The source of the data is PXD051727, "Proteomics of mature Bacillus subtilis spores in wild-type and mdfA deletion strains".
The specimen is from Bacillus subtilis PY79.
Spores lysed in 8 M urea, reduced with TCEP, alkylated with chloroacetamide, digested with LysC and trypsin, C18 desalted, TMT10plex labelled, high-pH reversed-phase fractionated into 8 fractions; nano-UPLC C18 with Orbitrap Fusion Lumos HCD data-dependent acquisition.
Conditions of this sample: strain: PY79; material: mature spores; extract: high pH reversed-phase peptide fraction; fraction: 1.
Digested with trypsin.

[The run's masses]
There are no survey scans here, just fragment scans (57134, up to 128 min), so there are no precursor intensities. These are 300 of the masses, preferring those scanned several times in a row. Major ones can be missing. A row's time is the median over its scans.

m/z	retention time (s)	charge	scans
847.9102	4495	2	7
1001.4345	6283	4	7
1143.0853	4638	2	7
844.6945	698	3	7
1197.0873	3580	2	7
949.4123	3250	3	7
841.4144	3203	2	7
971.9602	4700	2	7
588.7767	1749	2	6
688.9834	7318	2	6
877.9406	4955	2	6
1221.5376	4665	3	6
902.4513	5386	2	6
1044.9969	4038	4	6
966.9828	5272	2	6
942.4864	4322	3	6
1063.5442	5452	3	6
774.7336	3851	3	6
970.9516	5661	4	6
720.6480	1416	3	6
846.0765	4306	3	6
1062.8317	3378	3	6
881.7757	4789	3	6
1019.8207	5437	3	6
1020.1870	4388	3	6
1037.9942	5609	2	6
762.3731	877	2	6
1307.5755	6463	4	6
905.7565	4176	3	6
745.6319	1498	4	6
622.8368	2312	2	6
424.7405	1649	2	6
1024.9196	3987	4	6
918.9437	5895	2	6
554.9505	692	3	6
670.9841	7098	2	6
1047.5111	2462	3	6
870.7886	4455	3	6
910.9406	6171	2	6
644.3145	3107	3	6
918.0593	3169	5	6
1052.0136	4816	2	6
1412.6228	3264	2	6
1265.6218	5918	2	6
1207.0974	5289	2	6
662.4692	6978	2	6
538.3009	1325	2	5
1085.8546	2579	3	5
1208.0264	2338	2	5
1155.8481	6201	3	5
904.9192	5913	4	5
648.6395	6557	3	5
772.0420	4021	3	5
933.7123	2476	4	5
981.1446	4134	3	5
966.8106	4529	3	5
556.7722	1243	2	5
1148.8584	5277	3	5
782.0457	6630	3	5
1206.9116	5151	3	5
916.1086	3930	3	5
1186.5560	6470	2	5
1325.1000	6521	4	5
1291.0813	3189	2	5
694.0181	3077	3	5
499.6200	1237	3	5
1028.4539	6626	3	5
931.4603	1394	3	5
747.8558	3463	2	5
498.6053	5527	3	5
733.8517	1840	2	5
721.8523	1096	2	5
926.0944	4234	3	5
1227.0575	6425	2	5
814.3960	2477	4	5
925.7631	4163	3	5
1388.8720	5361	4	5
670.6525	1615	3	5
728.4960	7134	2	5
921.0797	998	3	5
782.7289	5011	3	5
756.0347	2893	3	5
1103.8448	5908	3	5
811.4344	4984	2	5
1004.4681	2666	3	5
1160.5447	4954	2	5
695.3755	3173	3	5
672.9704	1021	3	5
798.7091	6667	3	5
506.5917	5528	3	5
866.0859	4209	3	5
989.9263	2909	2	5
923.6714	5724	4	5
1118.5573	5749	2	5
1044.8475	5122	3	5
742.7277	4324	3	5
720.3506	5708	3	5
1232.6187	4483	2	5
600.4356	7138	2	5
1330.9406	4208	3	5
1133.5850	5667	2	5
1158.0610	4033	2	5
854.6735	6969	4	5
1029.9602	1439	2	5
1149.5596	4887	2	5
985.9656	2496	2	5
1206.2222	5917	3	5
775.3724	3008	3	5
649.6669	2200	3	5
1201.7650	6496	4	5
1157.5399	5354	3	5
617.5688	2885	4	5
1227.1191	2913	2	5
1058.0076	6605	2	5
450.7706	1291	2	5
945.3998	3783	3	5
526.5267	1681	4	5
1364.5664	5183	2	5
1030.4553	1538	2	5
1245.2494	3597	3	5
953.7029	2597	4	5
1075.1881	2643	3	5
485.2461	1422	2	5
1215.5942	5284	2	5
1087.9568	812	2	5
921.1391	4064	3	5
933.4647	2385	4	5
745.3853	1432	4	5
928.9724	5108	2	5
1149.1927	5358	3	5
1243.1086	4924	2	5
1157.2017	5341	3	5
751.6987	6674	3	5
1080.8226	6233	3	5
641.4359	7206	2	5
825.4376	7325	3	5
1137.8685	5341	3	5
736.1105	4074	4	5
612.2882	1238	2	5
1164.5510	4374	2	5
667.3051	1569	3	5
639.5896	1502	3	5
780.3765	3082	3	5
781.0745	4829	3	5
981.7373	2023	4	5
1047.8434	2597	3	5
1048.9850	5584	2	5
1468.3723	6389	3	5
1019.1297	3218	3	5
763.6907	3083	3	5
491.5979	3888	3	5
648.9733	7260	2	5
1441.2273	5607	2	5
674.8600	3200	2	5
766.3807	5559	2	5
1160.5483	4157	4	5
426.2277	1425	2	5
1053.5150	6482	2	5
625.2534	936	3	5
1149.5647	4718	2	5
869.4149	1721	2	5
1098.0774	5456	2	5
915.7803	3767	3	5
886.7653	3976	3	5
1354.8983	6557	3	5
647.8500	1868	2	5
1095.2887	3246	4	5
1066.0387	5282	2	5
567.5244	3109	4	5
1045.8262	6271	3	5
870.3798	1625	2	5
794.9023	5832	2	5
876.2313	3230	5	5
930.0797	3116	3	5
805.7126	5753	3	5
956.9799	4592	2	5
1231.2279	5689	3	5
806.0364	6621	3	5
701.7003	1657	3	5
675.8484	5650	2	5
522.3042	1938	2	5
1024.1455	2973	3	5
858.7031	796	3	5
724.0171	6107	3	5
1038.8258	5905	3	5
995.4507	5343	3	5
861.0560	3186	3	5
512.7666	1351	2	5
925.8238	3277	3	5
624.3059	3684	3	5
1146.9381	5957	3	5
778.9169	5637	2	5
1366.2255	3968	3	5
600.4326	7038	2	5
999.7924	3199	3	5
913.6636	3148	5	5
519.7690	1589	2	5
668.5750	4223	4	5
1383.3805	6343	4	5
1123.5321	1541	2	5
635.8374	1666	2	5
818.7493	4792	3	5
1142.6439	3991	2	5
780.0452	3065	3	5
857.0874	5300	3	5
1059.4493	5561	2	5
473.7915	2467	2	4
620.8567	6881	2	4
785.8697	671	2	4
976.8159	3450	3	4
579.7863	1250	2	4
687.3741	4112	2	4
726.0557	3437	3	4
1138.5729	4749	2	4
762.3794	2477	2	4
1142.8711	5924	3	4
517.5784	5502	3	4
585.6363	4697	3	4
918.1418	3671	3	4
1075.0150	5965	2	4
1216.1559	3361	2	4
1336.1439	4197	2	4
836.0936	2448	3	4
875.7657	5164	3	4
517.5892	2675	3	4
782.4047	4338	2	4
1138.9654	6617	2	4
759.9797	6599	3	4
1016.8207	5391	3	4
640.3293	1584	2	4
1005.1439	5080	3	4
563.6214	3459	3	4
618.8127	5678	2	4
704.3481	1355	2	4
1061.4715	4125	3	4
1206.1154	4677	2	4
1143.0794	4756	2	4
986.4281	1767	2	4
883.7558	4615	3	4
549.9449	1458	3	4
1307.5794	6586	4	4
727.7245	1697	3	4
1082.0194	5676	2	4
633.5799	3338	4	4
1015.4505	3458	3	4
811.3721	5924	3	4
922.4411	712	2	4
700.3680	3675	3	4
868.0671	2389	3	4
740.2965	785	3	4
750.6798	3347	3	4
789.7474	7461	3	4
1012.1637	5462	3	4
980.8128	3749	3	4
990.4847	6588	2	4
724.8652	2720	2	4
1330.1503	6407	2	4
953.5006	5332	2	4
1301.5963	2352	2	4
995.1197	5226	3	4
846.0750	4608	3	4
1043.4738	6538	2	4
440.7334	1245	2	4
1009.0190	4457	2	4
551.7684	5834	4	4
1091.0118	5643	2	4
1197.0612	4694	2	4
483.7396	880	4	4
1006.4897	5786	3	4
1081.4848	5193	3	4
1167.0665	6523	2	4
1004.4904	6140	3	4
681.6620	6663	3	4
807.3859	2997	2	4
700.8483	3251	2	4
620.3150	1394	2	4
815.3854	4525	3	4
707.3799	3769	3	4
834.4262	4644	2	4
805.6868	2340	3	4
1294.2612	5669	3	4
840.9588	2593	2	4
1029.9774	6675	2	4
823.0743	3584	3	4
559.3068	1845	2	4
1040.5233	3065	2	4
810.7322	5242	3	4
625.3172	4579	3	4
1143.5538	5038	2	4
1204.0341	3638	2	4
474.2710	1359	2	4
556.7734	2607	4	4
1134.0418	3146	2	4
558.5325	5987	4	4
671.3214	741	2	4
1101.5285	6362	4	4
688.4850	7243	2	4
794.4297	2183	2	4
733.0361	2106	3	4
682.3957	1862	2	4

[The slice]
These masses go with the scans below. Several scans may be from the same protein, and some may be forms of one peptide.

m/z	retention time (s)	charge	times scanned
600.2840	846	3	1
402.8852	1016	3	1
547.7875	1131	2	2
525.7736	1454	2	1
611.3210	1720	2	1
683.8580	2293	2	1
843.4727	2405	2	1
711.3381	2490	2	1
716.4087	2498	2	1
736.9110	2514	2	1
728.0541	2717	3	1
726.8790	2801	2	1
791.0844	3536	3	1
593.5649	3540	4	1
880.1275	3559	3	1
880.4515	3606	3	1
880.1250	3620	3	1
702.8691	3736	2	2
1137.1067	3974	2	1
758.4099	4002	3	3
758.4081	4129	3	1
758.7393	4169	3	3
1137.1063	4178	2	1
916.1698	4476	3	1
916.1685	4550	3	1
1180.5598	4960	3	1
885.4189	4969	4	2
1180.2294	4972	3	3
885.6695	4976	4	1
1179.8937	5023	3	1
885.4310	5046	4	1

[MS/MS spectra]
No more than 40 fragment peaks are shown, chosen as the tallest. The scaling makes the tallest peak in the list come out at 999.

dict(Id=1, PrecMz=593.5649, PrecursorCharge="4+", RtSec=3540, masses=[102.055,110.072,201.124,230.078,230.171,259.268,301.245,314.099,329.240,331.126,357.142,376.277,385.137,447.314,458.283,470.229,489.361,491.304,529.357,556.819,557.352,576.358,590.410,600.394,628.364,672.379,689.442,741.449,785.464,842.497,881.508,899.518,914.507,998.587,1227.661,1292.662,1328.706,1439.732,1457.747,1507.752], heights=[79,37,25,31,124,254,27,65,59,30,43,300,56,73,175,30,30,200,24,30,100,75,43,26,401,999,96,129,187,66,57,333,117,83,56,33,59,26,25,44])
Peak assignments: y1+ +K[+229.1629] (376.277) | y2+ +D (491.304) | y3+ +H (628.364) | y4+ +L (741.449) | y5+ +T (842.497) | y6+ +G (899.518) | y7+ +V (998.587) | y8++ +N (556.819) | y9+ +D (1227.661) | y10+ +T (1328.706) | y11+ +E (1457.747) | b1+ +[+229.1629]-V (329.240) | b2+ +E (458.283) | b3+ +V (557.352) | b4+ +D (672.379) | b5+ +I (785.464) | b6+ +E (914.507) | y6-H2O+ (881.508) | y11-H2O+ (1439.732) | a1+ (301.245) | a3+ (529.357) | internal DN (230.078) | internal TDN (331.126) | Imm-E (102.055) | Imm-H (110.072) | whole tag (230.171)
Peptide call: [+229.1629]-VEVDIEETDNVGTLHDK[+229.1629]
Estimated confidence: 99%

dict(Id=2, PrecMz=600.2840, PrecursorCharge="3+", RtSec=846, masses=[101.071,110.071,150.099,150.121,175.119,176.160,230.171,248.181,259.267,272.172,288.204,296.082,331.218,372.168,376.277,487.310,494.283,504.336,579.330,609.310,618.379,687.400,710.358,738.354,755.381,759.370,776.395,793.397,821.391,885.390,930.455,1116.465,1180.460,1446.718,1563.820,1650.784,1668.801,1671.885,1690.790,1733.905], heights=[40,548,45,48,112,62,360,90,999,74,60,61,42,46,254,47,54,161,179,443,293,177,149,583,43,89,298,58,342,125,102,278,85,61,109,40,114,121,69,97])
Peak assignments: no ion series assigned
Peptide call: none found

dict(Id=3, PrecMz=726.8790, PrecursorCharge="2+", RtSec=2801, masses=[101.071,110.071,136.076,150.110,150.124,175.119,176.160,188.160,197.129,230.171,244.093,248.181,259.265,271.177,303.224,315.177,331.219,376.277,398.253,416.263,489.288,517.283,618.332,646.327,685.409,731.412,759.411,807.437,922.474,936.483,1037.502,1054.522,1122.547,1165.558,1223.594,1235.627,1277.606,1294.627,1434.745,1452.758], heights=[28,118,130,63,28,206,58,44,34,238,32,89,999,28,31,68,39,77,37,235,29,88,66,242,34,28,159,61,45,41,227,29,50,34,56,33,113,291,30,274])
Peak assignments: y1+ +R (175.119) | y3+ +QI (416.263) | y6+ +LYN[+0.9840] (807.437) | y7+ +E (936.483) | y9+ +GE (1122.547) | b1+ +[+229.1629]-T (331.219) | b3+ +GE (517.283) | b4+ +E (646.327) | b5+ +L (759.411) | b6+ +Y (922.474) | b7+ +N[+0.9840] (1037.502) | b8+ +Q (1165.558) | y2-NH3+ (271.177) | y3-H2O+ (398.253) | a1+ (303.224) | a3+ (489.288) | a4+ (618.332) | a5+ (731.412) | prec+ (1452.758) | Imm-Q (101.071) | Imm-Y (136.076) | whole tag (230.171)
Peptide call: [+229.1629]-TGEELYN[+0.9840]QIR
Estimated confidence: 99%

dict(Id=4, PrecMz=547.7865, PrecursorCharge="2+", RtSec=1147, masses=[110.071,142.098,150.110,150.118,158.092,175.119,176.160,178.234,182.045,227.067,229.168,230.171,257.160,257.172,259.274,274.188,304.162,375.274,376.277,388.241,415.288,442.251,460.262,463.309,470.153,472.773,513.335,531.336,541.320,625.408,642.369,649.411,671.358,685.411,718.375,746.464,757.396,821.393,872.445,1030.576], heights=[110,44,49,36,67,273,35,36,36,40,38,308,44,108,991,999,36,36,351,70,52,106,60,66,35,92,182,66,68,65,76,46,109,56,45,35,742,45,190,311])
Peak assignments: y1+ +R (175.119) | y2+ +V (274.188) | y6+ (718.375) | b5+ (821.393) | y1-NH3+ (158.092) | y2-NH3+ (257.160) | b2-CH4SO+ (442.251) | b3-CH4SO+ (541.320) | b4-CH4SO+ (642.369) | b5-CH4SO+ (757.396) | whole tag (230.171)
Peptide call: [+229.1629]-M[+15.9949]EVTDVR
Estimated confidence: 98%

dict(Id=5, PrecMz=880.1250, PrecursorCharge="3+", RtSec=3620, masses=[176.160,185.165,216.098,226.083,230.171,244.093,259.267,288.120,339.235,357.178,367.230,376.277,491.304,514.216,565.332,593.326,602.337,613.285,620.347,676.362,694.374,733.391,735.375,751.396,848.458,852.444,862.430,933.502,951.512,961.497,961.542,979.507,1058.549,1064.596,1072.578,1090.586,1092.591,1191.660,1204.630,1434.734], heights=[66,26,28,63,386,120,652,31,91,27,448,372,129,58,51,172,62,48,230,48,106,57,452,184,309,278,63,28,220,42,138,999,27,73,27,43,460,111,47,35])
Peak assignments: y1+ +K[+229.1629] (376.277) | y2+ +D (491.304) | y3+ +E (620.347) | y4+ +D (735.375) | y5+ +I (848.458) | y6+ +L (961.542) | y7+ +E (1090.586) | y8+ +N (1204.630) | b1+ +[+229.1629]-H (367.230) | b3+ +PE (593.326) | b4+ +T (694.374) | b5+ +G (751.396) | b7+ +EV (979.507) | b8+ +L (1092.591) | b9+ +V (1191.660) | b11+ +NE (1434.734) | y3-H2O+ (602.337) | y7-H2O+ (1072.578) | b4-H2O+ (676.362) | b5-H2O+ (733.391) | b6-H2O+ (862.430) | b7-H2O+ (961.497) | a1+ (339.235) | a3+ (565.332) | a7+ (951.512) | a8+ (1064.596) | internal NE-CO (216.098) | internal NE-H2O (226.083) | internal NE (244.093) | internal ETG (288.120) | internal NEL (357.178) | internal PETGE (514.216) | internal PETGEV (613.285) | whole tag (230.171)
Peptide call: [+229.1629]-HPETGEVLVNENELIDEDK[+229.1629]
Estimated confidence: 99%

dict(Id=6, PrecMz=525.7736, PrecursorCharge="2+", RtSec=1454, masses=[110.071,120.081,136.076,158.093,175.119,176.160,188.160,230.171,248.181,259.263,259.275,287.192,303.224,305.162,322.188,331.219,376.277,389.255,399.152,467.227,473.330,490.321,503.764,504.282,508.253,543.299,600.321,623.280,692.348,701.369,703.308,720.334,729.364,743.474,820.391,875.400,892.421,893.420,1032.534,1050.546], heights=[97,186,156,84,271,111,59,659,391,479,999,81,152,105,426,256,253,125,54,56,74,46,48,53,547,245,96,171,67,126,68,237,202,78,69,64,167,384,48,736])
Peak assignments: y1+ +R (175.119) | y2+ +F (322.188) | y4+ +GE (508.253) | y5+ +D (623.280) | y6+ +P (720.334) | b1+ +[+229.1629]-T (331.219) | b3+ +PD (543.299) | b4+ +G (600.321) | b5+ +E (729.364) | y1-NH3+ (158.093) | y2-NH3+ (305.162) | y6-NH3+ (703.308) | a1+ (303.224) | a5+ (701.369) | prec+ (1050.546) | internal PDGE (399.152) | Imm-F (120.081) | whole tag (230.171)
Peptide call: [+229.1629]-TPDGEFR
Estimated confidence: 99%

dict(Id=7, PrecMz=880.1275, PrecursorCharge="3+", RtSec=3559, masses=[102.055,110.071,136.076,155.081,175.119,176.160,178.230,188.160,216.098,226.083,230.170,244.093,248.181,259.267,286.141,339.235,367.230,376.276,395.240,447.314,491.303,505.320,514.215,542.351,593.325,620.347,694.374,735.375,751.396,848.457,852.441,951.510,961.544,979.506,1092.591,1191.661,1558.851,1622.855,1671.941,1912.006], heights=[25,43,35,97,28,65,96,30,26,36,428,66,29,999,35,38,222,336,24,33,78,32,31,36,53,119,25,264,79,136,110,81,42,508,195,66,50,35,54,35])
The same precursor as scan 5. Shared peaks include scan 5's b8+, b9+, y1+, y2+, y3+, y4+, y5+ and y6+.
Peak assignments: y1+ +K[+229.1629] (376.276) | y2+ +D (491.303) | y3+ +E (620.347) | y4+ +D (735.375) | y5+ +I (848.457) | y6+ +L (961.544) | b1+ +[+229.1629]-H (367.230) | b3+ +PE (593.325) | b4+ +T (694.374) | b5+ +G (751.396) | b7+ +EV (979.506) | b8+ +L (1092.591) | b9+ +V (1191.661) | a1+ (339.235) | a7+ (951.510) | internal NE-CO (216.098) | internal NE-H2O (226.083) | internal NE (244.093) | internal GEV (286.141) | internal PETGE (514.215) | Imm-E (102.055) | Imm-H (110.071) | whole tag (230.170)
Peptide call: [+229.1629]-HPETGEVLVNENELIDEDK[+229.1629]
Estimated confidence: 99%

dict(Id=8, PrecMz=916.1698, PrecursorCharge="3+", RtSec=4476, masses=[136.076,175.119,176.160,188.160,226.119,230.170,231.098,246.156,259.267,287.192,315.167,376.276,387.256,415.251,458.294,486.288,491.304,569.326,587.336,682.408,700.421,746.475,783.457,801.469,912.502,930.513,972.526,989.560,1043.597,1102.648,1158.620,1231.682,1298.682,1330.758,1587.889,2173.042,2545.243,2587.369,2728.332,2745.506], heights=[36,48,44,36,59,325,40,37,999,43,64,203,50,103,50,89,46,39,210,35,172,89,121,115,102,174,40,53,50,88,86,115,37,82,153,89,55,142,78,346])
Peak assignments: y1+ +K[+229.1629] (376.276) | y2+ +D (491.304) | y2++ (246.156) | y4+ +VR (746.475) | y6+ +NE (989.560) | y7+ +I (1102.648) | y8+ +E (1231.682) | y9+ +V (1330.758) | y12+ +GTV (1587.889) | b1+ +[+229.1629]-G (287.192) | b2+ +Q (415.251) | b3+ +A (486.288) | b4+ +T (587.336) | b5+ +I (700.421) | b6+ +T (801.469) | b7+ +E (930.513) | b8+ +I (1043.597) | b9+ +D (1158.620) | y6-NH3+ (972.526) | b4-H2O+ (569.326) | b5-H2O+ (682.408) | b6-H2O+ (783.457) | b7-H2O+ (912.502) | b11-H2O+ (1298.682) | a2+ (387.256) | a3+ (458.294) | prec+ (2745.506) | internal TE (231.098) | whole tag (230.170)
Peptide call: [+229.1629]-GQATITEIDGTVVEINEVRDK[+229.1629] at M+1
Estimated confidence: 90%

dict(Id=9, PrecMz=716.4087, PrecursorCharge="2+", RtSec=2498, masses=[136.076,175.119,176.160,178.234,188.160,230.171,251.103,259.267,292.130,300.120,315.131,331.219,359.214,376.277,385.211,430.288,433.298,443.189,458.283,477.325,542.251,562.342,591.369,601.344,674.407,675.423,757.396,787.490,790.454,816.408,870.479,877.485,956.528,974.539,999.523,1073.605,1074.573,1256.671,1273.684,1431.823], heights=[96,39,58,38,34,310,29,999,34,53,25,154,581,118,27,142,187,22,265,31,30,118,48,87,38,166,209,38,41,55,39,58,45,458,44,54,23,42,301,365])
Peak assignments: y1+ +K[+229.1629] (376.277) | y2+ +G (433.298) | y3+ +E (562.342) | y4+ +I (675.423) | y5+ +D (790.454) | y6+ +S (877.485) | y7+ +P (974.539) | y8+ +V (1073.605) | b1+ +[+229.1629]-E (359.214) | b2+ +V (458.283) | b5+ +PSD (757.396) | b6+ +I (870.479) | b7+ +E (999.523) | y7-H2O+ (956.528) | a1+ (331.219) | a2+ (430.288) | prec+ (1431.823) | internal PSD (300.120) | internal PSDIE (542.251) | whole tag (230.171)
Peptide call: [+229.1629]-EVPSDIEGK[+229.1629]
Estimated confidence: 99%

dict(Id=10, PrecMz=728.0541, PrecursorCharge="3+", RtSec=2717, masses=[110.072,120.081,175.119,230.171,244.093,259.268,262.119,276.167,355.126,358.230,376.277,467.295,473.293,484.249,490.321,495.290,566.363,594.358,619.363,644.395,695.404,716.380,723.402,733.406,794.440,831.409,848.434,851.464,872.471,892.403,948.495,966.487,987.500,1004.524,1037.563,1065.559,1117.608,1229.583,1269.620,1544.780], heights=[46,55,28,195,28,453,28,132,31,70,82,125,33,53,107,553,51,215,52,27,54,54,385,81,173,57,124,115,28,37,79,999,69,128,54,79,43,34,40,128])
Peak assignments: y2+ +K[+229.1629]N (490.321) | y3+ +E (619.363) | y4+ +N (733.406) | y5+ +N[+0.9840] (848.434) | y7+ +GV (1004.524) | y8+ +L (1117.608) | y16++ (948.495) | b2+ +[+229.1629]-GA (358.230) | b3+ +H (495.290) | b4+ +V (594.358) | b5+ +E (723.402) | b6+ +A (794.440) | b7+ +G (851.464) | b8+ +D (966.487) | b9+ +V (1065.559) | y2-NH3+ (473.293) | y4-NH3+ (716.380) | y5-NH3+ (831.409) | y7-NH3+ (987.500) | a3+ (467.295) | a4+ (566.363) | a5+ (695.404) | a9+ (1037.563) | internal NE (244.093) | Imm-H (110.072) | whole tag (230.171)
Peptide call: [+229.1629]-GAHVEAGDVLGVN[+0.9840]NEK[+229.1629]N
Estimated confidence: 98%

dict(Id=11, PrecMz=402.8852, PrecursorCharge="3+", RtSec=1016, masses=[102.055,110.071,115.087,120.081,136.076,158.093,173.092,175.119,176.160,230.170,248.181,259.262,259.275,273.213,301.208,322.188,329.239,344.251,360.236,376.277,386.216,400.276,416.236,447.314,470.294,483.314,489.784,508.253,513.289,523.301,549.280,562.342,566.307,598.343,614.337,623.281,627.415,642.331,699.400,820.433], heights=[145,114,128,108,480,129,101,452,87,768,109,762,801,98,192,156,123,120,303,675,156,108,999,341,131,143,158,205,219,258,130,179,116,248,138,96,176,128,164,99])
Compared with scan 6, this peptide measures about 156.10 Da heavier. The peaks in common include scan 6's y1+, y2+, y4+ and y5+. Moved by the same mass: that scan's b3+ to 699.400 (b4+ here).
Peak assignments: y1+ +R (175.119) | y2+ +F (322.188) | y4+ +GE (508.253) | y5+ +D (623.281) | b4+ (699.400) | y1-NH3+ (158.093) | b2-NH3+ (470.294) | Imm-E (102.055) | Imm-F (120.081) | whole tag (230.170)
Peptide call: [+229.1629]-RTPDGEFR
Estimated confidence: 90%

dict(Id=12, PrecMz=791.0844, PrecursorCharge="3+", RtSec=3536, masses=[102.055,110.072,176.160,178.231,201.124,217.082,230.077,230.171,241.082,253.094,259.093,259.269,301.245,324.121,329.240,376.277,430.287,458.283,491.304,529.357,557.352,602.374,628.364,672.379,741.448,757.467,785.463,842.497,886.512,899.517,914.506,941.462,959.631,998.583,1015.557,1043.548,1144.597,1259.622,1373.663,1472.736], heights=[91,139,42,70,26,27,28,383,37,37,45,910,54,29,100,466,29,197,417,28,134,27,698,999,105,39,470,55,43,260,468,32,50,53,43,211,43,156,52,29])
The same neutral mass as scan 1, in a different charge state and at about the same time. Shared peaks include scan 1's b6+, y1+, y2+, y3+, y4+, y5+, y6+ and y7+.
Peak assignments: y1+ +K[+229.1629] (376.277) | y2+ +D (491.304) | y3+ +H (628.364) | y4+ +L (741.448) | y5+ +T (842.497) | y6+ +G (899.517) | y7+ +V (998.583) | b1+ +[+229.1629]-V (329.240) | b2+ +E (458.283) | b3+ +V (557.352) | b4+ +D (672.379) | b5+ +I (785.463) | b6+ +E (914.506) | b7+ +E (1043.548) | b8+ +T (1144.597) | b9+ +D (1259.622) | b10+ +N (1373.663) | b11+ +V (1472.736) | a1+ (301.245) | a2+ (430.287) | a3+ (529.357) | a5+ (757.467) | a6+ (886.512) | a7+ (1015.557) | internal TD (217.082) | internal DN (230.077) | internal EE-H2O (241.082) | internal HD (253.094) | internal EE (259.093) | Imm-E (102.055) | Imm-H (110.072) | whole tag (230.171)
Peptide call: [+229.1629]-VEVDIEETDNVGTLHDK[+229.1629]
Estimated confidence: 99%

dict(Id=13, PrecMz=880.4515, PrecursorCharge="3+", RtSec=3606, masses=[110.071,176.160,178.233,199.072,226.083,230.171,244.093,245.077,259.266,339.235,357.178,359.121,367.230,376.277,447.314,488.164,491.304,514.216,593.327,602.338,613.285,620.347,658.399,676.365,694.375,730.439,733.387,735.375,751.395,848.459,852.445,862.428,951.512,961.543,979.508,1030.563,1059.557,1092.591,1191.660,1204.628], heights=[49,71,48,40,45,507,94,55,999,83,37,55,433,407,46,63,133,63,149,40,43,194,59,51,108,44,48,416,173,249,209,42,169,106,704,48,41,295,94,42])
Relative to scan 7, this peptide measures about 0.97 Da heavier. Shared peaks include scan 7's b8+, b9+, y1+, y2+, y3+, y4+, y5+ and y6+.
Peak assignments: y1+ +K[+229.1629] (376.277) | y2+ +D (491.304) | y3+ +E (620.347) | y4+ +D (735.375) | y5+ +I (848.459) | y6+ +L (961.543) | y8+ +NE (1204.628) | b1+ +[+229.1629]-H (367.230) | b3+ +PE (593.327) | b4+ +T (694.375) | b5+ +G (751.395) | b7+ +EV (979.508) | b8+ +L (1092.591) | b9+ +V (1191.660) | y3-H2O+ (602.338) | b4-H2O+ (676.365) | b5-H2O+ (733.387) | b6-H2O+ (862.428) | a1+ (339.235) | a7+ (951.512) | internal EN-H2O (226.083) | internal EN (244.093) | internal N[+0.9840]E (245.077) | internal NEL (357.178) | internal N[+0.9840]EN (359.121) | internal N[+0.9840]ENE (488.164) | internal PETGE (514.216) | internal PETGEV (613.285) | Imm-H (110.071) | whole tag (230.171)
Peptide call: [+229.1629]-HPETGEVLVN[+0.9840]ENELIDEDK[+229.1629]
Estimated confidence: 80%
Other contenders: [+229.1629]-HPETGEVLVNENELIDEDK[+229.1629] at M+1 (prob. 10%); [+229.1629]-HPETGEVLVNEN[+0.9840]ELIDEDK[+229.1629] (prob. 5%)

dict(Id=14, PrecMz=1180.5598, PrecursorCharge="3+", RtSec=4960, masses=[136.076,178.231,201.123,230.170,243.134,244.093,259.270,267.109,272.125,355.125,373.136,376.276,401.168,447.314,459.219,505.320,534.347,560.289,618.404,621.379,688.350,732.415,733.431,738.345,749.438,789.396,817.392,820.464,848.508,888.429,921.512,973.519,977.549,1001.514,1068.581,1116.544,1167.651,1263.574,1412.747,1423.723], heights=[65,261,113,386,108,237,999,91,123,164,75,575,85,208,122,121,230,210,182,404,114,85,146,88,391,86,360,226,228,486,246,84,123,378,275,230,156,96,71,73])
Peak assignments: y1+ +K[+229.1629] (376.276) | y2+ +E (505.320) | y3+ +L (618.404) | y4+ +N[+0.9840] (733.431) | y5+ +S (820.464) | y6+ +T (921.512) | y7+ +F (1068.581) | y8+ +V (1167.651) | y11+ +SSA (1412.747) | b4+ (560.289) | b5+ +Q (688.350) | b6+ +E (817.392) | b7+ +A (888.429) | b8+ +I (1001.514) | b9+ +D (1116.544) | b10+ +M[+15.9949] (1263.574) | a6+ (789.396) | a8+ (973.519) | internal LS (201.123) | internal LE (243.134) | internal DQ (244.093) | internal DQE-H2O (355.125) | internal DQE (373.136) | Imm-Y (136.076) | whole tag (230.170)
Peptide call: [+229.1629]-AGSDQEAIDM[+15.9949]AN[+0.9840]DTEYGLSSAVFTSN[+0.9840]LEK[+229.1629]
Estimated confidence: 45%
Other contenders: [+229.1629]-AGSDQEAIDM[+15.9949]ANDTEYGLSSAVFTSN[+0.9840]LEK[+229.1629] at M+1 (prob. 35%); [+229.1629]-AGSDQEAIDM[+15.9949]ANDTEYGLSSAVFTSDLEK[+229.1629] at M+1 (prob. 10%)

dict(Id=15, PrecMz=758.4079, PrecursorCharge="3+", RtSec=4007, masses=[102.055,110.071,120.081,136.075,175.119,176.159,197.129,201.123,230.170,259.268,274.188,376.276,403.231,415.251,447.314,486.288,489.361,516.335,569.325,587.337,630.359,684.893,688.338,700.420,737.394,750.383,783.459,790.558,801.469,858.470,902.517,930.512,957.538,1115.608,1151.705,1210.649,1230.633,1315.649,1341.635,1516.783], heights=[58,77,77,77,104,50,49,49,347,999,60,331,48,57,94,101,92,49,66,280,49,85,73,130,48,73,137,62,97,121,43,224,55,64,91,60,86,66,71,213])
Peak assignments: y1+ +R (175.119) | y2+ +V (274.188) | y3+ +E (403.231) | y5+ +IN (630.359) | y7+ +VE (858.470) | y8+ +V (957.538) | y10+ +GT (1115.608) | y11+ +D (1230.633) | b2+ +[+229.1629]-GQ (415.251) | b3+ +A (486.288) | b4+ +T (587.337) | b5+ +I (700.420) | b6+ +T (801.469) | b7+ +E (930.512) | b4-H2O+ (569.325) | b6-H2O+ (783.459) | a7+ (902.517) | Imm-E (102.055) | whole tag (230.170)
Peptide call: [+229.1629]-GQATITEIDGTVVEINEVR
Estimated confidence: 99%

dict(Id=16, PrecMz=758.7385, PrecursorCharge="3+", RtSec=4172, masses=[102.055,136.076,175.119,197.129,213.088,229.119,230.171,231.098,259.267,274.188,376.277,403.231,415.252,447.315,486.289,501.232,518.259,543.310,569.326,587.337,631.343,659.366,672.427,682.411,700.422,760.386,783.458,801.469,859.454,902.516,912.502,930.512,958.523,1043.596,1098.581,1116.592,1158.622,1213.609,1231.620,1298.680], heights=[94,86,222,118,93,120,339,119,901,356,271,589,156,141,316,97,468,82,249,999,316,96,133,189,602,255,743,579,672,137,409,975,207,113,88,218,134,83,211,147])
Against scan 15, this peptide measures about 0.99 Da heavier. Recurring here: that scan's b3+, b4+, b5+, b6+, b7+, y1+, y2+ and y3+. Shifted by that mass: scan 15's y5+ to 631.343, y7+ to 859.454, y8+ to 958.523, y10+ to 1116.592, y11+ to 1231.620.
Peak assignments: y1+ +R (175.119) | y2+ +V (274.188) | y3+ +E (403.231) | y4+ +N[+0.9840] (518.259) | y5+ +I (631.343) | y6+ +E (760.386) | y7+ +V (859.454) | y8+ +V (958.523) | y10+ +GT (1116.592) | y11+ +D (1231.620) | b2+ +[+229.1629]-GQ (415.252) | b3+ +A (486.289) | b4+ +T (587.337) | b5+ +I (700.422) | b6+ +T (801.469) | b7+ +E (930.512) | b8+ +I (1043.596) | b9+ +D (1158.622) | y4-NH3+ (501.232) | y10-H2O+ (1098.581) | y11-H2O+ (1213.609) | b4-H2O+ (569.326) | b5-H2O+ (682.411) | b6-H2O+ (783.458) | b7-H2O+ (912.502) | b11-H2O+ (1298.680) | a5+ (672.427) | a7+ (902.516) | internal TE-H2O (213.088) | internal ID (229.119) | internal TE (231.098) | Imm-E (102.055) | whole tag (230.171)
Peptide call: [+229.1629]-GQATITEIDGTVVEIN[+0.9840]EVR
Estimated confidence: 99%

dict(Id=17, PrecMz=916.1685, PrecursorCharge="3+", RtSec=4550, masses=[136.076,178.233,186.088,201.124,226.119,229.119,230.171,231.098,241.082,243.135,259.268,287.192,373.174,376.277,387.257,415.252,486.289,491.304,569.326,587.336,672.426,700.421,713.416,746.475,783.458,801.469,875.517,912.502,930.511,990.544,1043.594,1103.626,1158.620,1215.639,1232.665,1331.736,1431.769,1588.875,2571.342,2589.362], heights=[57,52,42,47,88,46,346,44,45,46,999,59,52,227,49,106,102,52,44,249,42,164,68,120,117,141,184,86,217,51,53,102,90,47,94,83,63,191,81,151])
Relative to scan 16, this peptide measures about 472.29 Da heavier. Shared peaks include scan 16's b2+, b3+, b4+, b5+, b6+, b7+, b8+ and b9+. Shifted by that mass: scan 16's y2+ to 746.475 (y4+ here), y3+ to 875.517 (y5+ here), y4+ to 990.544 (y6+ here), y5+ to 1103.626 (y7+ here), y6+ to 1232.665 (y8+ here).
Peak assignments: y1+ +K[+229.1629] (376.277) | y2+ +D (491.304) | y4+ +VR (746.475) | y5+ +E (875.517) | y6+ +N[+0.9840] (990.544) | y7+ +I (1103.626) | y8+ +E (1232.665) | y9+ +V (1331.736) | y12+ +GTV (1588.875) | b1+ +[+229.1629]-G (287.192) | b2+ +Q (415.252) | b3+ +A (486.289) | b4+ +T (587.336) | b5+ +I (700.421) | b6+ +T (801.469) | b7+ +E (930.511) | b8+ +I (1043.594) | b9+ +D (1158.620) | b10+ +G (1215.639) | b4-H2O+ (569.326) | b6-H2O+ (783.458) | b7-H2O+ (912.502) | a2+ (387.257) | a5+ (672.426) | internal TV (201.124) | internal ID (229.119) | internal TE (231.098) | internal EI (243.135) | internal DGTV (373.174) | whole tag (230.171)
Peptide call: [+229.1629]-GQATITEIDGTVVEIN[+0.9840]EVRDK[+229.1629]
Estimated confidence: 99%

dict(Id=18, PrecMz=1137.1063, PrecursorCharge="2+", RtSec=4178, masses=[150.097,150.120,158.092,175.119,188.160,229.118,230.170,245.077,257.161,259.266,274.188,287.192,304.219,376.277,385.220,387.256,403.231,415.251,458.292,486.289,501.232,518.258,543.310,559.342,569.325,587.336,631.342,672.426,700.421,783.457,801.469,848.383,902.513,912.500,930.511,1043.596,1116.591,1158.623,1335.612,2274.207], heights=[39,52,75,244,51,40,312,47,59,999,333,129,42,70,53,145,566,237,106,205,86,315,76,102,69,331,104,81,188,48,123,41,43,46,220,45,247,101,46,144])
The same neutral mass as scan 15, at another charge, but 3 min later. Recurring here: scan 15's b3+, b4+, b5+, b6+, b7+, y1+, y2+ and y3+.
Peak assignments: y1+ +R (175.119) | y2+ +V (274.188) | y3+ +E (403.231) | b1+ +[+229.1629]-G (287.192) | b2+ +Q (415.251) | b3+ +A (486.289) | b4+ +T (587.336) | b5+ +I (700.421) | b6+ +T (801.469) | b7+ +E (930.511) | b8+ +I (1043.596) | b9+ +D (1158.623) | y1-NH3+ (158.092) | y2-NH3+ (257.161) | y3-H2O+ (385.220) | b4-H2O+ (569.325) | b6-H2O+ (783.457) | b7-H2O+ (912.500) | a2+ (387.256) | a3+ (458.292) | a4+ (559.342) | a5+ (672.426) | a7+ (902.513) | internal ID (229.118) | whole tag (230.170)
Peptide call: [+229.1629]-GQATITEIDGTVVEINEVR
Estimated confidence: 99%

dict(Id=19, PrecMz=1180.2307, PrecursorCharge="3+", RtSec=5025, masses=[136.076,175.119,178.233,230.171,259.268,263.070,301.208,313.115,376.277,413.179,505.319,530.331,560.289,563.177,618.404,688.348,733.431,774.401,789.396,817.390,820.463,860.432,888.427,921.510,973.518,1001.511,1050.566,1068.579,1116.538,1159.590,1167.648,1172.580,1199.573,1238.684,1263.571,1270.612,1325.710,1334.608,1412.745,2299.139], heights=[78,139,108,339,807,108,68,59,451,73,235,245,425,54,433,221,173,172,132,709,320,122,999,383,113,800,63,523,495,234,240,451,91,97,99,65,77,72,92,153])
Peak assignments: y1+ +K[+229.1629] (376.277) | y2+ +E (505.319) | y3+ +L (618.404) | y4+ +D (733.431) | y5+ +S (820.463) | y6+ +T (921.510) | y7+ +F (1068.579) | y8+ +V (1167.648) | y9+ +A (1238.684) | y10+ +S (1325.710) | y11+ +S (1412.745) | b1+ +[+229.1629]-A (301.208) | b4+ +GSD (560.289) | b5+ +Q (688.348) | b6+ +E (817.390) | b7+ +A (888.427) | b8+ +I (1001.511) | b9+ +D (1116.538) | b10+ +M[+15.9949] (1263.571) | b11+ +A (1334.608) | y7-H2O+ (1050.566) | b10-CH4SO+ (1199.573) | b11-CH4SO+ (1270.612) | a6+ (789.396) | a7+ (860.432) | a8+ (973.518) | internal DM[+15.9949] (263.070) | Imm-Y (136.076) | whole tag (230.171)
Peptide call: [+229.1629]-AGSDQEAIDM[+15.9949]ANDTEYGLSSAVFTSDLEK[+229.1629]
Estimated confidence: 99%

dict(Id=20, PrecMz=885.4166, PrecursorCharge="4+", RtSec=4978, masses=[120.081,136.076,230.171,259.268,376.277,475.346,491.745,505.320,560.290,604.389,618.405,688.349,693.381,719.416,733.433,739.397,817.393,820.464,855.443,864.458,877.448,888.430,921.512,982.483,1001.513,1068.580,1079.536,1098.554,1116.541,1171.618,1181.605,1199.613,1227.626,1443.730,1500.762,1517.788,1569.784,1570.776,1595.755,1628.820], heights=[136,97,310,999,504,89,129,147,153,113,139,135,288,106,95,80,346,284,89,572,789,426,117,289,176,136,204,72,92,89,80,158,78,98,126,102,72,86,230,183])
Same neutral mass as scan 19, in a different charge state. The peaks in common include scan 19's b9+, y1+, y2+, y3+, y4+, y5+, y6+ and y7+.
Peak assignments: y1+ +K[+229.1629] (376.277) | y2+ +E (505.320) | y3+ +L (618.405) | y4+ +D (733.433) | y5+ +S (820.464) | y6+ +T (921.512) | y7+ +F (1068.580) | b4+ (560.290) | b5+ +Q (688.349) | b6+ +E (817.393) | b7+ +A (888.430) | b8+ +I (1001.513) | b9+ +D (1116.541) | y14-H2O++ (864.458) | Imm-F (120.081) | Imm-Y (136.076) | whole tag (230.171)
Peptide call: [+229.1629]-AGSDQEAIDM[+15.9949]ANDTEYGLSSAVFTSDLEK[+229.1629]
Estimated confidence: 90%

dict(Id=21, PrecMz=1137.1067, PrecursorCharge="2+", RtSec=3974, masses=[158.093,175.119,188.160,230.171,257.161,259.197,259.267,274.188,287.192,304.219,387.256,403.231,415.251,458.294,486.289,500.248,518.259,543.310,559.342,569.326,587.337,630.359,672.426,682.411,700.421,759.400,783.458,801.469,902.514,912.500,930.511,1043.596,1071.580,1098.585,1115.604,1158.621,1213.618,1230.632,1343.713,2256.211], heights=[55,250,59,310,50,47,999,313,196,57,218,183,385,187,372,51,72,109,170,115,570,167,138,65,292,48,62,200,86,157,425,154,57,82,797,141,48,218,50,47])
The same precursor as scan 18, but 3 min earlier. Recurring here: that scan's b5+, b6+, b7+, b8+, b9+, y1+, y2+ and y3+.
Peak assignments: y1+ +R (175.119) | y2+ +V (274.188) | y3+ +E (403.231) | y5+ +IN (630.359) | y6+ +E (759.400) | y10+ (1115.604) | y11+ +D (1230.632) | y12+ +I (1343.713) | b1+ +[+229.1629]-G (287.192) | b2+ +Q (415.251) | b3+ +A (486.289) | b4+ +T (587.337) | b5+ +I (700.421) | b6+ +T (801.469) | b7+ +E (930.511) | b8+ +I (1043.596) | b9+ +D (1158.621) | y1-NH3+ (158.093) | y2-NH3+ (257.161) | y4-NH3+ (500.248) | y10-NH3+ (1098.585) | y11-NH3+ (1213.618) | b4-H2O+ (569.326) | b5-H2O+ (682.411) | b6-H2O+ (783.458) | b7-H2O+ (912.500) | a1+ (259.197) | a2+ (387.256) | a3+ (458.294) | a4+ (559.342) | a5+ (672.426) | a7+ (902.514) | whole tag (230.171)
Peptide call: [+229.1629]-GQATITEIDGTVVEINEVR
Estimated confidence: 99%

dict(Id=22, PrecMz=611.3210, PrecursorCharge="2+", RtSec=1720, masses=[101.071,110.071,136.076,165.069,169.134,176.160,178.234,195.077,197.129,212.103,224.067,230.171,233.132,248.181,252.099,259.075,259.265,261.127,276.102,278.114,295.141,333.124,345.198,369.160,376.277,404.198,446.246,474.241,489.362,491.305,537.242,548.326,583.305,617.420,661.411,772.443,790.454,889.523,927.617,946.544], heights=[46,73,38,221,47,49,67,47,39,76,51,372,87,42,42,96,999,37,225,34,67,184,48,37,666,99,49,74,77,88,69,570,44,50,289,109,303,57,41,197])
Peak assignments: y1+ +K[+229.1629] (376.277) | y2+ +D (491.305) | y3+ +G (548.326) | y4+ +I (661.411) | y5+ +E (790.454) | y6+ +V (889.523) | y7+ +G (946.544) | b2+ +M[+15.9949]Q (276.102) | b3+ +G (333.124) | y5-H2O+ (772.443) | b2-CH4SO+ (212.103) | b2-NH3+ (259.075) | Imm-Q (101.071) | whole tag (230.171)
Peptide call: M[+15.9949]QGVEIGDK[+229.1629]
Estimated confidence: 99%

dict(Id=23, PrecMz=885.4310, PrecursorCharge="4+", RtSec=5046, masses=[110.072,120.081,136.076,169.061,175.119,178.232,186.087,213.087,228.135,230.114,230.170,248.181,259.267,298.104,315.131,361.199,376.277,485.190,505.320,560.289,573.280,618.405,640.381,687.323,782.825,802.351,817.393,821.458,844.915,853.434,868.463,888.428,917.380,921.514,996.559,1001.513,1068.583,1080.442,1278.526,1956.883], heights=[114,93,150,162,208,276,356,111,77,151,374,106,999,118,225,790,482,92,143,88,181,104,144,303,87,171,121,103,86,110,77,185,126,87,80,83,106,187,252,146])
Same neutral mass as scan 19, in a different charge state and at about the same time. Recurring here: that scan's b6+, b7+, b8+, y1+, y2+, y3+, y6+ and y7+.
Peak assignments: y1+ +K[+229.1629] (376.277) | y2+ +E (505.320) | y3+ +L (618.405) | y6+ +TSD (921.514) | y7+ +F (1068.583) | b4+ (560.289) | b6+ +QE (817.393) | b7+ +A (888.428) | b8+ +I (1001.513) | Imm-F (120.081) | Imm-Y (136.076) | whole tag (230.170)
Peptide call: [+229.1629]-AGSDQEAIDM[+15.9949]ANDTEYGLSSAVFTSDLEK[+229.1629]
Estimated confidence: 90%

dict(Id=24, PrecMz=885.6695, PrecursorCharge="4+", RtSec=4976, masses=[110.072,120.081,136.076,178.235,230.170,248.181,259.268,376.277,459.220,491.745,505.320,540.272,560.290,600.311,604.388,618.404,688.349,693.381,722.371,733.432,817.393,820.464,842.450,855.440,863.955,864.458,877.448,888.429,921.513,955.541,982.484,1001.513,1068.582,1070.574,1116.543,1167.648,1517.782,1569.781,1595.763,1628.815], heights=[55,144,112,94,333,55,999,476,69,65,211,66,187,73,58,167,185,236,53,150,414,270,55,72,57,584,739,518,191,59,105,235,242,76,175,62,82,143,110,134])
Peak assignments: y1+ +K[+229.1629] (376.277) | y2+ +E (505.320) | y3+ +L (618.404) | y4+ +N[+0.9840] (733.432) | y5+ +S (820.464) | y6+ +T (921.513) | y7+ +F (1068.582) | y8+ +V (1167.648) | b4+ (560.290) | b5+ +Q (688.349) | b6+ +E (817.393) | b7+ +A (888.429) | b8+ +I (1001.513) | b9+ +D (1116.543) | y14-H2O++ (864.458) | Imm-F (120.081) | Imm-Y (136.076) | whole tag (230.170)
Peptide call: [+229.1629]-AGSDQEAIDM[+15.9949]AN[+0.9840]DTEYGLSSAVFTSN[+0.9840]LEK[+229.1629]
Estimated confidence: 70%
Other contenders: [+229.1629]-AGSDQEAIDM[+15.9949]ANDTEYGLSSAVFTSN[+0.9840]LEK[+229.1629] at M+1 (prob. 10%)
Deamidation and a 13C precursor both add about 1 Da.

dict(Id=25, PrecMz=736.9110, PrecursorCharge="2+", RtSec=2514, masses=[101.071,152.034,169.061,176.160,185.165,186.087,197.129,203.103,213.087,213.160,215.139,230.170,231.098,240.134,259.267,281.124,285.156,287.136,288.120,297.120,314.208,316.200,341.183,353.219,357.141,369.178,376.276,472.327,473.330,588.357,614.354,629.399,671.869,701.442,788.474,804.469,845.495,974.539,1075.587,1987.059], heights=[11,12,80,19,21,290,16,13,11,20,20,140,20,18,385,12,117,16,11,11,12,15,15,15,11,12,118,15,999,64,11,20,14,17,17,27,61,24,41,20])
Peak assignments: y1+ +K[+229.1629] (376.276) | y2+ +P (473.330) | y3+ +D (588.357) | y4+ +I (701.442) | y5+ +S (788.474) | y6+ +G (845.495) | y7+ +E (974.539) | y8+ +T (1075.587) | b2+ +GQ (186.087) | b3+ +V (285.156) | b2-NH3+ (169.061) | internal VL-CO (185.165) | internal LT-H2O (197.129) | internal TE-CO (203.103) | internal DP (213.087) | internal VL (213.160) | internal LT (215.139) | internal TE (231.098) | internal TEG (288.120) | internal VLT (314.208) | Imm-Q (101.071) | whole tag (230.170)
Peptide call: GQVLTEGSIDPK[+229.1629]
Estimated confidence: 99%

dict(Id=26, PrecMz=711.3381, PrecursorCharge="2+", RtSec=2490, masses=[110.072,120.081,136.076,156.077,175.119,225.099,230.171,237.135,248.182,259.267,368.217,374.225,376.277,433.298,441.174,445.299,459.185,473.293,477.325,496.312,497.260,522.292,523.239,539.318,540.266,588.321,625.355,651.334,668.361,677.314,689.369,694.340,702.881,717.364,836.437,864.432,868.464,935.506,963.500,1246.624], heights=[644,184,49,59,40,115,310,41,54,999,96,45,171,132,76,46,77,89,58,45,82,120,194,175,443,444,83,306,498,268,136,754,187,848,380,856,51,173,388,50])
Peak assignments: y4+ (459.185) | b2+ +[+229.1629]-SG (374.225) | b3+ +V (473.293) | b4+ +D (588.321) | b5+ +E (717.364) | b6+ +F (864.432) | b7+ +V (963.500) | y4-H2O+ (441.174) | a3+ (445.299) | a5+ (689.369) | a6+ (836.437) | a7+ (935.506) | Imm-H (110.072) | Imm-F (120.081) | whole tag (230.171)
Peptide call: [+229.1629]-SGVDEFVHSES
Estimated confidence: 99%

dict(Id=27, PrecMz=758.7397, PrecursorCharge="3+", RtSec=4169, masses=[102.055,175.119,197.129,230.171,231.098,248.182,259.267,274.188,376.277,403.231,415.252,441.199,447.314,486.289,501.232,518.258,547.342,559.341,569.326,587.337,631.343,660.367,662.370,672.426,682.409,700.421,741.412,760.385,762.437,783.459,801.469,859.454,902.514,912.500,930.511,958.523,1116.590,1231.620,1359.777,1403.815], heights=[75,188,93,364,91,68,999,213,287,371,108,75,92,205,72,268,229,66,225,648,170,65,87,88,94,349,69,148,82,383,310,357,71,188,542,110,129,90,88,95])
Same precursor as scan 16 and at about the same time. The peaks in common include that scan's y3+, y4+, y5+, y6+, y7+, y8+, y10+ and y11+.
Peak assignments: y1+ +R (175.119) | y2+ +V (274.188) | y3+ +E (403.231) | y4+ +N[+0.9840] (518.258) | y5+ +I (631.343) | y6+ +E (760.385) | y7+ +V (859.454) | y8+ +V (958.523) | y10+ +GT (1116.590) | y11+ +D (1231.620) | b2+ +[+229.1629]-GQ (415.252) | b3+ +A (486.289) | b4+ +T (587.337) | b5+ +I (700.421) | b6+ +T (801.469) | b7+ +E (930.511) | y4-NH3+ (501.232) | b4-H2O+ (569.326) | b5-H2O+ (682.409) | b6-H2O+ (783.459) | b7-H2O+ (912.500) | a4+ (559.341) | a5+ (672.426) | a7+ (902.514) | internal TE (231.098) | Imm-E (102.055) | whole tag (230.171)
Peptide call: [+229.1629]-GQATITEIDGTVVEIN[+0.9840]EVR
Estimated confidence: 99%

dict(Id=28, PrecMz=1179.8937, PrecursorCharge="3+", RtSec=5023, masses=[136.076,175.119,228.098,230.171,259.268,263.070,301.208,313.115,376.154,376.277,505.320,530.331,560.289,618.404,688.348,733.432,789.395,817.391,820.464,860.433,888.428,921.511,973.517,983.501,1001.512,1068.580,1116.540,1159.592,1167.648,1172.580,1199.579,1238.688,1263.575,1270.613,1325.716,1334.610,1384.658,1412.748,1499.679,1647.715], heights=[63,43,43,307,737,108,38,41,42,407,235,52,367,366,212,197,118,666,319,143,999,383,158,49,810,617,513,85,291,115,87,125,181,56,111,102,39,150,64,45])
Peak assignments: y1+ +K[+229.1629] (376.277) | y2+ +E (505.320) | y3+ +L (618.404) | b1+ +[+229.1629]-A (301.208) | b4+ +GSD (560.289) | b5+ +Q (688.348) | b6+ +E (817.391) | b7+ +A (888.428) | b8+ +I (1001.512) | b9+ +D (1116.540) | b10+ +M[+15.9949] (1263.575) | b11+ +A (1334.610) | b8-H2O+ (983.501) | b10-CH4SO+ (1199.579) | b11-CH4SO+ (1270.613) | b12-CH4SO+ (1384.658) | b13-CH4SO+ (1499.679) | b14-NH3+ (1647.715) | a6+ (789.395) | a7+ (860.433) | a8+ (973.517) | internal DM[+15.9949] (263.070) | internal IDM[+15.9949] (376.154) | Imm-Y (136.076) | whole tag (230.171)
Peptide call: [+229.1629]-AGSDQEAIDM[+15.9949]ANDTEYGLSSAVFTSNLEK[+229.1629]
Estimated confidence: 90%

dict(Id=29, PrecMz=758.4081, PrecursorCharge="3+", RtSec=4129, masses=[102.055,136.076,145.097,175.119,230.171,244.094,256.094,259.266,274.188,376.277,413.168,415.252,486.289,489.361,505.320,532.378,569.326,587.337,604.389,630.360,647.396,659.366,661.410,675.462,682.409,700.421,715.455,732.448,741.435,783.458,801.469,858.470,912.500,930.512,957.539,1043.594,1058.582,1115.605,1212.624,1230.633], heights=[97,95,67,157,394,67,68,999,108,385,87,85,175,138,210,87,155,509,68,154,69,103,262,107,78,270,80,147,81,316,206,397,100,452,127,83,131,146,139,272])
The same precursor as scan 15, but 2 min later. Shared peaks include scan 15's b7+, y1+, y2+, y5+, y7+, y8+, y10+ and y11+.
Peak assignments: y1+ +R (175.119) | y2+ +V (274.188) | y5+ +INE (630.360) | y7+ +VE (858.470) | y8+ +V (957.539) | y9+ +T (1058.582) | y10+ +G (1115.605) | y11+ +D (1230.633) | b2+ +[+229.1629]-GQ (415.252) | b3+ +A (486.289) | b4+ +T (587.337) | b5+ +I (700.421) | b6+ +T (801.469) | b7+ +E (930.512) | b8+ +I (1043.594) | y11-H2O+ (1212.624) | b4-H2O+ (569.326) | b5-H2O+ (682.409) | b6-H2O+ (783.458) | b7-H2O+ (912.500) | internal NE (244.094) | Imm-E (102.055) | whole tag (230.171)
Peptide call: [+229.1629]-GQATITEIDGTVVEINEVR
Estimated confidence: 99%

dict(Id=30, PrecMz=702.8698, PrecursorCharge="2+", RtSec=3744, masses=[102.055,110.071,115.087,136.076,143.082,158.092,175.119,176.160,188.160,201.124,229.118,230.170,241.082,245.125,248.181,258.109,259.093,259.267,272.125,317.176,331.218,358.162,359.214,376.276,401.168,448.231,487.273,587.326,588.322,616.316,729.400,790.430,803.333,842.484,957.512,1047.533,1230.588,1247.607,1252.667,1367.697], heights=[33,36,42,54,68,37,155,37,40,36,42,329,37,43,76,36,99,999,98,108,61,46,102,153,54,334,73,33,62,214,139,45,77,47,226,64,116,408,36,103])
Peak assignments: y1+ +R (175.119) | y3+ +WS (448.231) | b1+ +[+229.1629]-E (359.214) | b2+ +Q (487.273) | b3+ +E (616.316) | b4+ +L (729.400) | b5+ +L (842.484) | b6+ +D (957.512) | y1-NH3+ (158.092) | y2-NH3+ (245.125) | a1+ (331.218) | a3+ (588.322) | Imm-E (102.055) | whole tag (230.170)
Peptide call: [+229.1629]-EQELLDWSR
Estimated confidence: 99%

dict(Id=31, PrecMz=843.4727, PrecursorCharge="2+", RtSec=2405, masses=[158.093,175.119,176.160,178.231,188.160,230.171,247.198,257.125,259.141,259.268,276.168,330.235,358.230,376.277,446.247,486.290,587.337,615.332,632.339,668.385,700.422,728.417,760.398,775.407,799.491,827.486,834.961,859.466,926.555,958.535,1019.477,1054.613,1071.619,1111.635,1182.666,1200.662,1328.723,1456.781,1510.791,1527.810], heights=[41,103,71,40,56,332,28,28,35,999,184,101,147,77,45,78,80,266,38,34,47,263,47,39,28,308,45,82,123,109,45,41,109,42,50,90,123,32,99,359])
Peak assignments: y1+ +R (175.119) | y2+ +T (276.168) | y6+ (632.339) | y7+ +Q (760.398) | y8+ +V (859.466) | y9+ +V (958.535) | y10+ +I (1071.619) | y11+ +E (1200.662) | y12+ +Q (1328.723) | b1+ +[+229.1629]-Q (358.230) | b2+ +Q (486.290) | b3+ +E (615.332) | b4+ +I (728.417) | b5+ +V (827.486) | b6+ +V (926.555) | b7+ +Q (1054.613) | b8+ +G (1111.635) | b9+ +A (1182.666) | y1-NH3+ (158.093) | y2-NH3+ (259.141) | a1+ (330.235) | a3+ (587.337) | a4+ (700.422) | a5+ (799.491) | prec-NH3++ (834.961) | internal QGA (257.125) | whole tag (230.171)
Peptide call: [+229.1629]-QQEIVVQGAVETR
Estimated confidence: 99%

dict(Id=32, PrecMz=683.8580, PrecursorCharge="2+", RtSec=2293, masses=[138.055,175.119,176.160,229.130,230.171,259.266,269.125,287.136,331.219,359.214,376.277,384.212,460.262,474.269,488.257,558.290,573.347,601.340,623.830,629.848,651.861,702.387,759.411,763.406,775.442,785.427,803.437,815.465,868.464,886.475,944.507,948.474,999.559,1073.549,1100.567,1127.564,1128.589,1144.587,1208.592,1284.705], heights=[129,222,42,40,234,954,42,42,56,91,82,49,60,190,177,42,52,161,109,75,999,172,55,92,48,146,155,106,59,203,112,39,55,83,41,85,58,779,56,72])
Peak assignments: y1+ +R (175.119) | b1+ +[+229.1629]-E (359.214) | b2+ +E (488.257) | b3+ +L (601.340) | b4+ +T (702.387) | b5+ +T (803.437) | y2-NH3+ (287.136) | y7-CH4SO+ (815.465) | y8-CH4SO+ (944.507) | b5-H2O+ (785.427) | b6-CH4SO+ (886.475) | b7-CH4SO+ (999.559) | a1+ (331.219) | a2+ (460.262) | a3+ (573.347) | a5+ (775.442) | prec-CH4SO++ (651.861) | whole tag (230.171)
Peptide call: [+229.1629]-EELTTM[+15.9949]IER
Estimated confidence: 99%

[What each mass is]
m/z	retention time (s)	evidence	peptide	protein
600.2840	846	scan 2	unknown	-
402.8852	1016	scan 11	[+229.1629]-RTPDGEFR	spoVG
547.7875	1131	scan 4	[+229.1629]-M[+15.9949]EVTDVR	spoVG
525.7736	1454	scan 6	[+229.1629]-TPDGEFR	spoVG
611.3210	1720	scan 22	M[+15.9949]QGVEIGDK[+229.1629]	rpoC
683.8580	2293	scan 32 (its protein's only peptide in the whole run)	[+229.1629]-EELTTM[+15.9949]IER	manA (rests on one peptide)
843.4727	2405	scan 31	[+229.1629]-QQEIVVQGAVETR	rpoC
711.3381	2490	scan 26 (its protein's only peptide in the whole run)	[+229.1629]-SGVDEFVHSES	folK (rests on one peptide)
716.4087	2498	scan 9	[+229.1629]-EVPSDIEGK[+229.1629]	aldY
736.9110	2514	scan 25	GQVLTEGSIDPK[+229.1629]	rpoC
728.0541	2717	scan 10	[+229.1629]-GAHVEAGDVLGVN[+0.9840]NEK[+229.1629]N	fmt
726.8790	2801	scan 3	[+229.1629]-TGEELYN[+0.9840]QIR	fmt
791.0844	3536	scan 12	[+229.1629]-VEVDIEETDNVGTLHDK[+229.1629]	fmt
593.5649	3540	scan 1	[+229.1629]-VEVDIEETDNVGTLHDK[+229.1629]	fmt
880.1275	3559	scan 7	[+229.1629]-HPETGEVLVNENELIDEDK[+229.1629]	rpoC
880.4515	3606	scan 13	[+229.1629]-HPETGEVLVN[+0.9840]ENELIDEDK[+229.1629] (modification uncertain)	rpoC
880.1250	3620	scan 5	[+229.1629]-HPETGEVLVNENELIDEDK[+229.1629]	rpoC
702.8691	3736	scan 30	[+229.1629]-EQELLDWSR	fmt
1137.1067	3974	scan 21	[+229.1629]-GQATITEIDGTVVEINEVR	rpoC
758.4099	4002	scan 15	[+229.1629]-GQATITEIDGTVVEINEVR	rpoC
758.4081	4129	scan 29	[+229.1629]-GQATITEIDGTVVEINEVR	rpoC
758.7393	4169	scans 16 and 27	[+229.1629]-GQATITEIDGTVVEIN[+0.9840]EVR	rpoC
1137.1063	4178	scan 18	[+229.1629]-GQATITEIDGTVVEINEVR	rpoC
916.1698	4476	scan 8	[+229.1629]-GQATITEIDGTVVEINEVRDK[+229.1629] at M+1	rpoC
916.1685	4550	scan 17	[+229.1629]-GQATITEIDGTVVEIN[+0.9840]EVRDK[+229.1629]	rpoC
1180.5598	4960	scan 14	[+229.1629]-AGSDQEAIDM[+15.9949]AN[+0.9840]DTEYGLSSAVFTSN[+0.9840]LEK[+229.1629] (uncertain)	a variant or close relative of aldY
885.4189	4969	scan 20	[+229.1629]-AGSDQEAIDM[+15.9949]ANDTEYGLSSAVFTSDLEK[+229.1629]	aldY
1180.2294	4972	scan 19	[+229.1629]-AGSDQEAIDM[+15.9949]ANDTEYGLSSAVFTSDLEK[+229.1629]	aldY
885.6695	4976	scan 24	[+229.1629]-AGSDQEAIDM[+15.9949]AN[+0.9840]DTEYGLSSAVFTSN[+0.9840]LEK[+229.1629] (uncertain)	a variant or close relative of aldY
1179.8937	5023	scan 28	[+229.1629]-AGSDQEAIDM[+15.9949]ANDTEYGLSSAVFTSNLEK[+229.1629]	a variant or close relative of aldY
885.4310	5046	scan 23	[+229.1629]-AGSDQEAIDM[+15.9949]ANDTEYGLSSAVFTSDLEK[+229.1629]	aldY

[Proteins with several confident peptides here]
- Scans 1, 3, 10, 12 and 30: 4 peptides of Methionyl-tRNA formyltransferase (fmt, P94463). These scans cover residues 152-168, 208-226 and 301-317 of its 317 residues.
- Scans 4, 6 and 11: 3 peptides of Putative septation protein SpoVG (spoVG, P28015). These scans cover residues 1-7 and 51-58 of its 97 residues.
- Scans 5, 7, 8, 13, 15, 16, 17, 18, 21, 22, 25, 27, 29 and 31: 6 peptides of DNA-directed RNA polymerase subunit beta' (rpoC, P37871). These scans cover residues 854-872, 967-1000, 1021-1032 and 1057-1065 of its 1199 residues.
- Scans 9, 14, 19, 20, 23, 24 and 28: 3 peptides of Putative aldehyde dehydrogenase AldY (aldY, P94358) or of its close relatives.